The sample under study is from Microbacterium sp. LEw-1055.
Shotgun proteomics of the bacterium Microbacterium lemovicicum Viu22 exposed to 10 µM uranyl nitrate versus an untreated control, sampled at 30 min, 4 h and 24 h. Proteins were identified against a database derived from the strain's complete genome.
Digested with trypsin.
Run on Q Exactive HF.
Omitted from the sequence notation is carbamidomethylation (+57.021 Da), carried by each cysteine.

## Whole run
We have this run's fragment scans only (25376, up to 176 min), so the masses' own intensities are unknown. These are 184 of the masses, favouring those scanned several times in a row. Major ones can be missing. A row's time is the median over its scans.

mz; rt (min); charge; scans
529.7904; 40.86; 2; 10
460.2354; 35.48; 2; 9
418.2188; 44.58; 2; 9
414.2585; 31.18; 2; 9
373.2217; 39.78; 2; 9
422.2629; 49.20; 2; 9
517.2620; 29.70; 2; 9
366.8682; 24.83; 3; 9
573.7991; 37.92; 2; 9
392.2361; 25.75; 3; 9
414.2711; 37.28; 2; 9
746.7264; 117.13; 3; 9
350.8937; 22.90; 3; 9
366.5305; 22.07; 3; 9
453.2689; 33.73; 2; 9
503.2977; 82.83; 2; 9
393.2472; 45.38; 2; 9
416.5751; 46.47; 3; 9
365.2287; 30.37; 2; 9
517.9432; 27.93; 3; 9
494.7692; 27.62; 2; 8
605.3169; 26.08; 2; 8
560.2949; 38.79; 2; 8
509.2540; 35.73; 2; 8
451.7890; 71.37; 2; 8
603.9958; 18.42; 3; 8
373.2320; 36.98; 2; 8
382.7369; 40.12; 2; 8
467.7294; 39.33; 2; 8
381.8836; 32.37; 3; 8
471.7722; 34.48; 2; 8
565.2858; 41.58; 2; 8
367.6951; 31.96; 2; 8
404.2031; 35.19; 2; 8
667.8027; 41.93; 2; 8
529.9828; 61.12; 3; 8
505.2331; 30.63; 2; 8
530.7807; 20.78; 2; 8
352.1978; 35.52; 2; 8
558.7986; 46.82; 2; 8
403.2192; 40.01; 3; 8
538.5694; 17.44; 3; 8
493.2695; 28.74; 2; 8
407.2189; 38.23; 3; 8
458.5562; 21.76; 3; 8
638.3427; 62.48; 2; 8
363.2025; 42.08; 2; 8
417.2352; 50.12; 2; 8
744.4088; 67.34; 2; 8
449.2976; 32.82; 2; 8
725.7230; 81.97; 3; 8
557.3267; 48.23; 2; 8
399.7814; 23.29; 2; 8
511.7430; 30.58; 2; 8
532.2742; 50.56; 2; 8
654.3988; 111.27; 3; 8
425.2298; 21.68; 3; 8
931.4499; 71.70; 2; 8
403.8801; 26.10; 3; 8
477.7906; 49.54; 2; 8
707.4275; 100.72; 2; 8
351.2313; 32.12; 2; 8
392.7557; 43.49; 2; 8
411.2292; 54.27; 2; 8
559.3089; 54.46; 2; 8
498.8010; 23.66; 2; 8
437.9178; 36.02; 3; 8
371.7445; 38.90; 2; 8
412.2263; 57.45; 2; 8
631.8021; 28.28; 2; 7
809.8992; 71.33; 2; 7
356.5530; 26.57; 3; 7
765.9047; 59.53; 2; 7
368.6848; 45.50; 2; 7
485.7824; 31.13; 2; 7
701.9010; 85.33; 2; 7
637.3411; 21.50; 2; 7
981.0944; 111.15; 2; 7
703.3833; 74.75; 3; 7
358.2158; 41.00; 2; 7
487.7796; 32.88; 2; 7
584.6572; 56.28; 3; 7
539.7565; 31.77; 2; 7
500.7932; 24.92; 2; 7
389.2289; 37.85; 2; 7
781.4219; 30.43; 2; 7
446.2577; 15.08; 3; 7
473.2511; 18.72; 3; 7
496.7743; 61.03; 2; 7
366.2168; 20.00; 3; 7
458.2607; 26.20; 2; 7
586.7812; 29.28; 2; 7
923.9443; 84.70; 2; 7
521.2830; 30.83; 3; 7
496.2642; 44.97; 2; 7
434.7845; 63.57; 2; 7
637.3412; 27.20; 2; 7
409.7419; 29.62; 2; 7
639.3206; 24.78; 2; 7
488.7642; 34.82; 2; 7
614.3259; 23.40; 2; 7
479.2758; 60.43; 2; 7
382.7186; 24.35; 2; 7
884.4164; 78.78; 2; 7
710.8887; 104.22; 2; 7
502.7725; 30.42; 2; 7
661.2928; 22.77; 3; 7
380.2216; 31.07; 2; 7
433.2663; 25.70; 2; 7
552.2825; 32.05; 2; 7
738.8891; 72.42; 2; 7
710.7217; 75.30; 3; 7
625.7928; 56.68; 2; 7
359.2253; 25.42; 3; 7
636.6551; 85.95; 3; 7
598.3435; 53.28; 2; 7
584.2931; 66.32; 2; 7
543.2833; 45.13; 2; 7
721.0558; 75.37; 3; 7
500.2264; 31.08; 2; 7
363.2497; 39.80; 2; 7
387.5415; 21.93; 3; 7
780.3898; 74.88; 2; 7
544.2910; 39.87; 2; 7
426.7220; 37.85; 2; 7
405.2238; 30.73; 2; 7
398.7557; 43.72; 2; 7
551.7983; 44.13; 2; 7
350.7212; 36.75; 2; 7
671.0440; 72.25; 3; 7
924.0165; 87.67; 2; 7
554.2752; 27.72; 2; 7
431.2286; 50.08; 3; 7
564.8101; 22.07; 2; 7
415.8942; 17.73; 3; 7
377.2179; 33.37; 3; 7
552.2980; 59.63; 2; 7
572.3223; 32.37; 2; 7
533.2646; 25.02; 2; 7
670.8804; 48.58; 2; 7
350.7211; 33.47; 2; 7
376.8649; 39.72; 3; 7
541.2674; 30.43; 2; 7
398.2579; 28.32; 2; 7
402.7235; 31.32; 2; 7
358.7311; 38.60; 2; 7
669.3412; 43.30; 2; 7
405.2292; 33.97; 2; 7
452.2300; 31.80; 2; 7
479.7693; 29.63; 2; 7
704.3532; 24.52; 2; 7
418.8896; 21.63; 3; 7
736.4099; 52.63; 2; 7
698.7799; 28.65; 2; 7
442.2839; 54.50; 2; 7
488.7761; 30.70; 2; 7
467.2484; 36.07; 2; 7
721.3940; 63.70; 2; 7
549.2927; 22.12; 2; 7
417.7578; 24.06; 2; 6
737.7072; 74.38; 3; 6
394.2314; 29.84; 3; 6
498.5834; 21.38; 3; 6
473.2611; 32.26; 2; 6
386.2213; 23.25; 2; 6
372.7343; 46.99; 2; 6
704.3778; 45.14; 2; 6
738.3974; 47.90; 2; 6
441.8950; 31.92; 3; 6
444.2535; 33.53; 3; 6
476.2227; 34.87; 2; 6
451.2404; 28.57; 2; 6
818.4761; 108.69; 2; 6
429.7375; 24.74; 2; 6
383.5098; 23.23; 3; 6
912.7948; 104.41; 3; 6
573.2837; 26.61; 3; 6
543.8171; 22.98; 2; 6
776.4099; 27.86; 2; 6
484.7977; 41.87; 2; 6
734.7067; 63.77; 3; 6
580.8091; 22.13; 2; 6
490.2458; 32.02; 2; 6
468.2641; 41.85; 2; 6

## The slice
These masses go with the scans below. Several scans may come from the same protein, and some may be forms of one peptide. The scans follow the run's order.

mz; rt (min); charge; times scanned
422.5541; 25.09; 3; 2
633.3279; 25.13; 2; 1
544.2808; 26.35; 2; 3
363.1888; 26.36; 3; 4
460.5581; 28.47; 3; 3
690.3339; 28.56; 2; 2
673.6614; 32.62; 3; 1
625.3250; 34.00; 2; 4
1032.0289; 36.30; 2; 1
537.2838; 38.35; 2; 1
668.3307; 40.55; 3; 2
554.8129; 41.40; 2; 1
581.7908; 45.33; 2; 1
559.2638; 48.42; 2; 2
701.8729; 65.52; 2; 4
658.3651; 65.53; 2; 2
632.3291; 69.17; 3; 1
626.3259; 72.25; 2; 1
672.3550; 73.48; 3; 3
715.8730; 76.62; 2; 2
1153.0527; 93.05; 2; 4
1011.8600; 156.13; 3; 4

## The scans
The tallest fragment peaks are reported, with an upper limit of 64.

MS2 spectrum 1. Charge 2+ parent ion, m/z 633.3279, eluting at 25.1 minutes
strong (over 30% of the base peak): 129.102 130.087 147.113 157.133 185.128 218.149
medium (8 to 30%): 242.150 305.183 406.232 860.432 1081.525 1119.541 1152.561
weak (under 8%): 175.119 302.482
Ranked matches:
  LAGADRFETSAK (confidence 99%)
Labelled peaks:
y1-H2O 129.10
y1-NH3 130.09
y1 147.11
a2 157.13
b2 185.13
y2 218.15
b3 242.15
y3 305.18
y4 406.23
b8 860.43
y10 1081.53
b11 1119.54
y11 1152.56

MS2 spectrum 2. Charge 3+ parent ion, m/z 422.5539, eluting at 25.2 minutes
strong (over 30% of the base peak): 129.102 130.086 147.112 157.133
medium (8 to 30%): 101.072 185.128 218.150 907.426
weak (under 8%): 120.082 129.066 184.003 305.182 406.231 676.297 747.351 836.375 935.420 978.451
The same neutral mass as scan 1, at another charge and at about the same time. The peaks in common include that scan's b2, y1, y2, y3 and y4.
Ranked matches:
  LAGADRFETSAK (confidence 90%)
Labelled peaks:
internal-AG-CO 101.07
imm(F) 120.08
internal-AG 129.07
y1-H2O 129.10
y1-NH3 130.09
y1 147.11
a2 157.13
b2 185.13
y2 218.15
y3 305.18
y4 406.23

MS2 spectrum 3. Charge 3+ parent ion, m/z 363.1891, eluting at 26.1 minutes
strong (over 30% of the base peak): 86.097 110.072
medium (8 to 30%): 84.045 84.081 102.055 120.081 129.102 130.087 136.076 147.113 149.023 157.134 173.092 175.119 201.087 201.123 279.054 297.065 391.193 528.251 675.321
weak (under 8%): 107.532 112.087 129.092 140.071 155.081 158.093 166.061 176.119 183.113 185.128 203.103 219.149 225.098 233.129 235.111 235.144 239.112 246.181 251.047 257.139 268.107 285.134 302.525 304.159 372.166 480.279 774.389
Ranked matches:
  LAEVFHSER (confidence 99%)
Labelled peaks:
imm(E-H2O) 84.05
imm(L/I) 86.10
imm(E) 102.06
imm(H) 110.07
imm(R-NH3) 112.09
imm(F) 120.08
a2 157.13
y1-NH3 158.09
internal-AE-CO 173.09
y1 175.12
b2 185.13
internal-AE 201.09
internal-HS 225.10
internal-FH-CO 257.14
internal-FH 285.13
y2 304.16
internal-FHS 372.17
y3 391.19
y4 528.25
y5 675.32
y6 774.39

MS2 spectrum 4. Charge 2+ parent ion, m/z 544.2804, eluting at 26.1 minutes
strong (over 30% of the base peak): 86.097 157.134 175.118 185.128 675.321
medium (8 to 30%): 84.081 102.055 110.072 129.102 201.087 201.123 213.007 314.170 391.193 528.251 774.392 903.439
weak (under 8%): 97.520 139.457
The same neutral mass as scan 3, in a different charge state and at about the same time. Shared peaks include scan 3's b2, y1, y3, y4, y5 and y6.
Ranked matches:
  LAEVFHSER (confidence 99%)
Labelled peaks:
imm(L/I) 86.10
imm(E) 102.06
imm(H) 110.07
a2 157.13
y1 175.12
b2 185.13
internal-AE 201.09
b3 314.17
y3 391.19
y4 528.25
y5 675.32
y6 774.39
y7 903.44

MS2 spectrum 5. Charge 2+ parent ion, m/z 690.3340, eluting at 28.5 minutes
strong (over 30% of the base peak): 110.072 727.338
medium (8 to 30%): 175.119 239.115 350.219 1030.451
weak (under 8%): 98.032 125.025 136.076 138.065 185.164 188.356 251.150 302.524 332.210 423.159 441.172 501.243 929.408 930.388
Ranked matches:
  VLHTSDPEYYR (confidence 99%)
Source protein: Leucine--tRNA ligase (leuS, A0A147FBN1, Microbacterium testaceum)
Labelled peaks:
imm(H) 110.07
imm(Y) 136.08
y1 175.12
a2 185.16
internal-HT 239.12
internal-LH 251.15
b3-H2O 332.21
b3 350.22
internal-HTSD 441.17
y3 501.24
y5 727.34
y7 929.41
y8 1030.45

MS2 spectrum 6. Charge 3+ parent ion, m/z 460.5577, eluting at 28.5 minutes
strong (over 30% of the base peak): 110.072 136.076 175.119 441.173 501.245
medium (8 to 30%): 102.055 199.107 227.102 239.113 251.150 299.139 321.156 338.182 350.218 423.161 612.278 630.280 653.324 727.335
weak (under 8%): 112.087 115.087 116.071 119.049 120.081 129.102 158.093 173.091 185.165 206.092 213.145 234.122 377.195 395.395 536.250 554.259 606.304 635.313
The same neutral mass as scan 5, in a different charge state and at about the same time. Shared peaks include that scan's b3, y1, y3 and y5.
Ranked matches:
  VLHTSDPEYYR (confidence 99%)
Source protein: Leucine--tRNA ligase (leuS, A0A147FBN1, Microbacterium testaceum)
Labelled peaks:
imm(E) 102.06
imm(H) 110.07
imm(R-NH3) 112.09
imm(Y) 136.08
y1-NH3 158.09
y1 175.12
a2 185.17
internal-PE-CO 199.11
internal-PE 227.10
internal-HT 239.11
internal-LH 251.15
y2-NH3 321.16
y2 338.18
b3 350.22
internal-HTSD 441.17
y3 501.25
y4-H2O 612.28
y4 630.28
b6-H2O 635.31
b6 653.32
y5 727.34

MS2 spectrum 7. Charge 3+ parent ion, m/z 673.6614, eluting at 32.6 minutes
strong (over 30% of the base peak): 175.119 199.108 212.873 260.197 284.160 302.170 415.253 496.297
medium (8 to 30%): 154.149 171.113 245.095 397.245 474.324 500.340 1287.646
Ranked matches:
  TPM(ox)TDGLPSEQNHVALHR (confidence 60%)
Labelled peaks:
a2 171.11
y1 175.12
b2 199.11
y4 496.30
y11 1287.65

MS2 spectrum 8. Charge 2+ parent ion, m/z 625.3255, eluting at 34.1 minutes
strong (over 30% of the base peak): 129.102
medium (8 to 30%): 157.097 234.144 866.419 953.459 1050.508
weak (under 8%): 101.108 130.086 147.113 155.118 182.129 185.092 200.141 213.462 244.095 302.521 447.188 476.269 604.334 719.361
Ranked matches:
  KAPSFDQLESK (confidence 99%)
Source protein: ATP synthase subunit beta (atpD, A0A4Y3QHD2, Microbacterium testaceum)
Labelled peaks:
a1 101.11
y1-H2O 129.10
y1-NH3 130.09
y1 147.11
b2-H2O 182.13
b2 200.14
y2 234.14
internal-PSFD 447.19
y4 476.27
y5 604.33
y6 719.36
y7 866.42
y8 953.46
y9 1050.51

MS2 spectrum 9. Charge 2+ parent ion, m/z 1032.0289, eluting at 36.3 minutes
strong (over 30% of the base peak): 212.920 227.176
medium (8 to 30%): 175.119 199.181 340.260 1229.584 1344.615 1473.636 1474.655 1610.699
Ranked matches:
  LLILHEDHEQNASTSTVR (confidence 90%)
Source protein: a variant or close relative of Citrate synthase (NS220_04125, A0A147EZR7, Microbacterium testaceum)
Labelled peaks:
y1 175.12
a2 199.18
b2 227.18
b3 340.26
y11 1229.58
y12 1344.62
y13 1473.64
y14 1610.70

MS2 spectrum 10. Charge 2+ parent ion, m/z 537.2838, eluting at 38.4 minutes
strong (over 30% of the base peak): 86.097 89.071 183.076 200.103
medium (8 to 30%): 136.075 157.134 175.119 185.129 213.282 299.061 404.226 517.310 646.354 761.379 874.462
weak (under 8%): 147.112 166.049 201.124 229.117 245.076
Ranked matches:
  AQLDELGATR (confidence 99%)
Labelled peaks:
imm(L/I) 86.10
y1 175.12
b2-NH3 183.08
b2 200.10
internal-LD-CO 201.12
internal-LD 229.12
internal-DE 245.08
y4 404.23
y5 517.31
y6 646.35
y7 761.38
y8 874.46

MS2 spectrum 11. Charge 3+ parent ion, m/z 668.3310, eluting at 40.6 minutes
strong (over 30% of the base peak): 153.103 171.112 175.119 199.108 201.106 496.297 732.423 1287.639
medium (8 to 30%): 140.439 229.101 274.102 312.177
Ranked matches:
  TPMTDGLPSEQNHVALHR (confidence 90%)
Labelled peaks:
a2 171.11
y1 175.12
b2 199.11
internal-PM-CO 201.11
internal-PM 229.10
internal-TDG 274.10
y2 312.18
y4 496.30
y6 732.42
y11 1287.64

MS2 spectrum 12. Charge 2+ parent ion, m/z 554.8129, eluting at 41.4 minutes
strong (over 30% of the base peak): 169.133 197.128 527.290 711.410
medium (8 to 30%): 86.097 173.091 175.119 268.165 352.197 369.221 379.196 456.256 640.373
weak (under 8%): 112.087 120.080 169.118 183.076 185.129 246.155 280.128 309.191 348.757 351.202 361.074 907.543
Ranked matches: no confident match

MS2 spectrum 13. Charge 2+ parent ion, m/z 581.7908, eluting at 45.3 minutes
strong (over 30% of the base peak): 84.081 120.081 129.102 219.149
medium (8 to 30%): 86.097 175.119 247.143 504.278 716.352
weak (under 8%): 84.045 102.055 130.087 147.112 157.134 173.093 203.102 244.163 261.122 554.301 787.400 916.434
Ranked matches:
  FVEAPDESLR (confidence 99%)
Labelled peaks:
imm(E-H2O) 84.05
imm(L/I) 86.10
imm(E) 102.06
imm(F) 120.08
y1 175.12
a2 219.15
b2 247.14
y4 504.28
y6 716.35
y7 787.40
y8 916.43

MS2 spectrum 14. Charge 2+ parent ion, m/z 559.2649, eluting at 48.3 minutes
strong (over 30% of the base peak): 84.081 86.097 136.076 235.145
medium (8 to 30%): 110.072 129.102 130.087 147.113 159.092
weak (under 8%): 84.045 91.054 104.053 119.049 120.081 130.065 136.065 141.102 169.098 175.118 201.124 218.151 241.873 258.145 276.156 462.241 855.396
Ranked matches:
  YVETYWEK (confidence 98%)
Labelled peaks:
imm(E-H2O) 84.05
imm(K-NH3) 84.08
y1-H2O 129.10
y1-NH3 130.09
imm(Y) 136.08
y1 147.11
imm(W) 159.09
a2 235.15
y2-H2O 258.15
y2 276.16
y3 462.24
y6 855.40

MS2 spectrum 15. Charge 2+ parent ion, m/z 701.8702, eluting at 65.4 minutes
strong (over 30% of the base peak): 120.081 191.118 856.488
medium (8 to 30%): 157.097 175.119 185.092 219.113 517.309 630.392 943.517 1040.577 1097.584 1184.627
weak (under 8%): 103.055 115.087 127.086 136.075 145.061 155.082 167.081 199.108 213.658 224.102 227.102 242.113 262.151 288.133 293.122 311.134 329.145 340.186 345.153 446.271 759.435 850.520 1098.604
Ranked matches:
  FASGPSPELAALSR (confidence 99%)
Labelled peaks:
imm(F) 120.08
internal-GP-CO 127.09
internal-SG 145.06
internal-GP 155.08
internal-PS-CO 157.10
internal-PS-H2O 167.08
y1 175.12
internal-PS 185.09
a2 191.12
internal-PE-CO 199.11
b2 219.11
internal-SGP-H2O 224.10
internal-PE 227.10
internal-SGP 242.11
y2 262.15
b3-H2O 288.13
internal-SGPS 329.15
internal-PEL 340.19
b4-H2O 345.15
y4 446.27
y5 517.31
y6 630.39
y7 759.44
y8 856.49
y9 943.52
y10 1040.58
y11 1097.58
y12 1184.63

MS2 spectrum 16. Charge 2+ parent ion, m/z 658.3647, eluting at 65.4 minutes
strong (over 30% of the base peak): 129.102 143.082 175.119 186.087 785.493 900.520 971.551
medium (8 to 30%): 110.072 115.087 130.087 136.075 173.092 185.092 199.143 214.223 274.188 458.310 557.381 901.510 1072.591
Ranked matches:
  AATTADEVVAIVR (confidence 99%)
Labelled peaks:
a2 115.09
b2 143.08
internal-AT 173.09
y1 175.12
internal-VV 199.14
y2 274.19
y4 458.31
y5 557.38
y7 785.49
y8 900.52
y9 971.55
y10 1072.59

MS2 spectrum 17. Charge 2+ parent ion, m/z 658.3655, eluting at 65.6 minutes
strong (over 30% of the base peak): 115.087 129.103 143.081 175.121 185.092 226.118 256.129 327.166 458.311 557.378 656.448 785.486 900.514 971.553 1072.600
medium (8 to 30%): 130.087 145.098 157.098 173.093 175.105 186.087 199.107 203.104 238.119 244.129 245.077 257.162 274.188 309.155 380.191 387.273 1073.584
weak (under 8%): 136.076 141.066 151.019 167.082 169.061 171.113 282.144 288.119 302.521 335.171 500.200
The same precursor as scan 16 and at about the same time. Shared peaks include scan 16's y1, y2, y4, y5, y7, y8, y9 and y10.
Ranked matches:
  AATTADEVVAIVR (confidence 99%)
Labelled peaks:
a2 115.09
b2 143.08
internal-AT-CO 145.10
internal-VA 171.11
internal-AT 173.09
y1 175.12
internal-TT-H2O 185.09
internal-TT 203.10
b3-H2O 226.12
b3 244.13
internal-DE 245.08
y2-NH3 257.16
y2 274.19
internal-TAD 288.12
b4-H2O 327.17
y3 387.27
y4 458.31
y5 557.38
y6 656.45
y7 785.49
y8 900.51
y9 971.55
y10 1072.60

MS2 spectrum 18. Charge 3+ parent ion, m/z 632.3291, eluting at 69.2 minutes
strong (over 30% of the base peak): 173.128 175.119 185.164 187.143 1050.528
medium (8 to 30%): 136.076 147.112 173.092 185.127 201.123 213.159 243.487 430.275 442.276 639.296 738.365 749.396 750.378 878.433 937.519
Ranked matches: unidentified

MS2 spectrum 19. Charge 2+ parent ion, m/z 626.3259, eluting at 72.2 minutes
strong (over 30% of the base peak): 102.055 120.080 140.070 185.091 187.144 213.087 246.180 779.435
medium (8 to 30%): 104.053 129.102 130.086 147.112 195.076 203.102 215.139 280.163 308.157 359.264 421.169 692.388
Ranked matches:
  ETIESFDAIVK (confidence 99%)
Source protein: ATP synthase subunit beta (atpD, A0A4Y3QHD2, Microbacterium testaceum)
Labelled peaks:
a1 102.06
imm(F) 120.08
y1-H2O 129.10
y1-NH3 130.09
y1 147.11
internal-TI-CO 187.14
a2 203.10
b2-H2O 213.09
internal-TI 215.14
y2 246.18
y3 359.26
internal-SFDA 421.17
y6 692.39
y7 779.44

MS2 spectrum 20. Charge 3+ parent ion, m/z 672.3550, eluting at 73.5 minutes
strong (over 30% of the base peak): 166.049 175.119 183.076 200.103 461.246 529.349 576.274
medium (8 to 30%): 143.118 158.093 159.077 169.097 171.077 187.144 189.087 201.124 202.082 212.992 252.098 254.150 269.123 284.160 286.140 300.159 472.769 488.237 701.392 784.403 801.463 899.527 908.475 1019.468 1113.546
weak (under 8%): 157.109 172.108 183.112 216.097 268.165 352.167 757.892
Ranked matches:
  AQSTLADVVADSRGDLVAAR (confidence 90%)
Labelled peaks:
y1-H2O 157.11
y1-NH3 158.09
internal-ST-H2O 171.08
a2 172.11
y1 175.12
b2-NH3 183.08
internal-ST 189.09
b2 200.10
internal-QS 216.10
b3-H2O 269.12
internal-ADV 286.14
y9++ 472.77
y5 529.35
y7 701.39
y15++ 757.89
y18++ 908.48
y11-NH3 1113.55

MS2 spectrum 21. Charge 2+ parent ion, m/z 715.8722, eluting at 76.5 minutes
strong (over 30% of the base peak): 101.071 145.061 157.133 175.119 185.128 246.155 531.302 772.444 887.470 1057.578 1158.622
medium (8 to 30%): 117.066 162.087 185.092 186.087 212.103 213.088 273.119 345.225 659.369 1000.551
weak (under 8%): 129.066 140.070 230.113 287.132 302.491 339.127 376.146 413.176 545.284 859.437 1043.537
Ranked matches:
  SGQTGLDLQWVAR (confidence 99%)
Labelled peaks:
imm(Q) 101.07
a2 117.07
b2 145.06
y1 175.12
internal-GQ 186.09
internal-QT-H2O 212.10
internal-QT 230.11
y2 246.16
b3 273.12
internal-GQT 287.13
y3 345.23
b5-H2O 413.18
y4 531.30
y5 659.37
y6 772.44
y7 887.47
y8 1000.55
y9 1057.58
y10 1158.62

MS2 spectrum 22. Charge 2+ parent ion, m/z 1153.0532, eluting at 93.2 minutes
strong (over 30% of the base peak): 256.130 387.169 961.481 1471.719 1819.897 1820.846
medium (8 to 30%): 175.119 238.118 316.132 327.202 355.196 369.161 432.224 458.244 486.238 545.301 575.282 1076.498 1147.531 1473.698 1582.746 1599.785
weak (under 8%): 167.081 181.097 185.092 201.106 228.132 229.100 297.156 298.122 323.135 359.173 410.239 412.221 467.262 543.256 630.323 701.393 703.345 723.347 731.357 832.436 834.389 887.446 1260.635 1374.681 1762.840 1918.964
Ranked matches:
  MPSAVGYQPNLADEMGVLQER (confidence 99%)
Source protein: ATP synthase subunit beta (atpD, A0A4Y3QHD2, Microbacterium testaceum)
Labelled peaks:
internal-PS-H2O 167.08
y1 175.12
internal-PS 185.09
a2 201.11
internal-NL 228.13
b2 229.10
internal-PSA-H2O 238.12
internal-PSA 256.13
b3-H2O 298.12
b3 316.13
internal-PSAV 355.20
a4 359.17
b4-H2O 369.16
b4 387.17
internal-PSAVG 412.22
y3 432.22
a5 458.24
b5 486.24
b6 543.26
y4 545.30
internal-PSAVGY 575.28
y6 701.39
y7 832.44
b8 834.39
y8 961.48
y9 1076.50
y10 1147.53
y11 1260.64
y12 1374.68
y13 1471.72
y14-NH3 1582.75
y14 1599.79
y15 1762.84
y16 1819.90
y17 1918.96

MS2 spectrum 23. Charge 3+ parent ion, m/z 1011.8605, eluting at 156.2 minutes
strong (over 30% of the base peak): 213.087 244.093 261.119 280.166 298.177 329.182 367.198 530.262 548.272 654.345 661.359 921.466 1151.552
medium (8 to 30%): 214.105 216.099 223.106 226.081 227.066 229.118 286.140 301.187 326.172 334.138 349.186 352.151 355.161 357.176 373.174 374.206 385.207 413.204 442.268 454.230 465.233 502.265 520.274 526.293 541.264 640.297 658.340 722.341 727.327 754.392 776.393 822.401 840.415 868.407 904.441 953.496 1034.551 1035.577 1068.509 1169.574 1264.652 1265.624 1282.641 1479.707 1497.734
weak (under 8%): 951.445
Ranked matches: no peptide assigned

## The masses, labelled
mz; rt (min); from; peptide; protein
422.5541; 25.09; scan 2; LAGADRFETSAK; -
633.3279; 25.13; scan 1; LAGADRFETSAK; -
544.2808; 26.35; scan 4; LAEVFHSER; -
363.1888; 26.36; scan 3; LAEVFHSER; -
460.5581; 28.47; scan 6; VLHTSDPEYYR; leuS
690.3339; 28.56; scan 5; VLHTSDPEYYR; leuS
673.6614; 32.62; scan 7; TPM(ox)TDGLPSEQNHVALHR (uncertain); -
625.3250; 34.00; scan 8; KAPSFDQLESK; atpD
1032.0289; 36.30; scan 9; LLILHEDHEQNASTSTVR; a variant or close relative of Citrate synthase (A0A147EZR7)
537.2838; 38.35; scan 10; AQLDELGATR; -
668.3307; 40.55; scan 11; TPMTDGLPSEQNHVALHR; -
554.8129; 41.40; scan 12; unassigned; -
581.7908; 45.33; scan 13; FVEAPDESLR; -
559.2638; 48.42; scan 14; YVETYWEK; -
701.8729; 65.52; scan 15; FASGPSPELAALSR; -
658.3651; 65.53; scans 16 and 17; AATTADEVVAIVR; -
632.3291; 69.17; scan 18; unassigned; -
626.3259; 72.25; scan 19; ETIESFDAIVK; atpD
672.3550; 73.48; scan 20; AQSTLADVVADSRGDLVAAR; -
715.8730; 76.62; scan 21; SGQTGLDLQWVAR; -
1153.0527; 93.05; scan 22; MPSAVGYQPNLADEMGVLQER; atpD
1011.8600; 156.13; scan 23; unassigned; -

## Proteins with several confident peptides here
- Scans 8, 19 and 22: 3 peptides of ATP synthase subunit beta (atpD, A0A4Y3QHD2, Microbacterium testaceum). These scans cover residues 129-139, 279-299 and 440-450 of its 482 residues.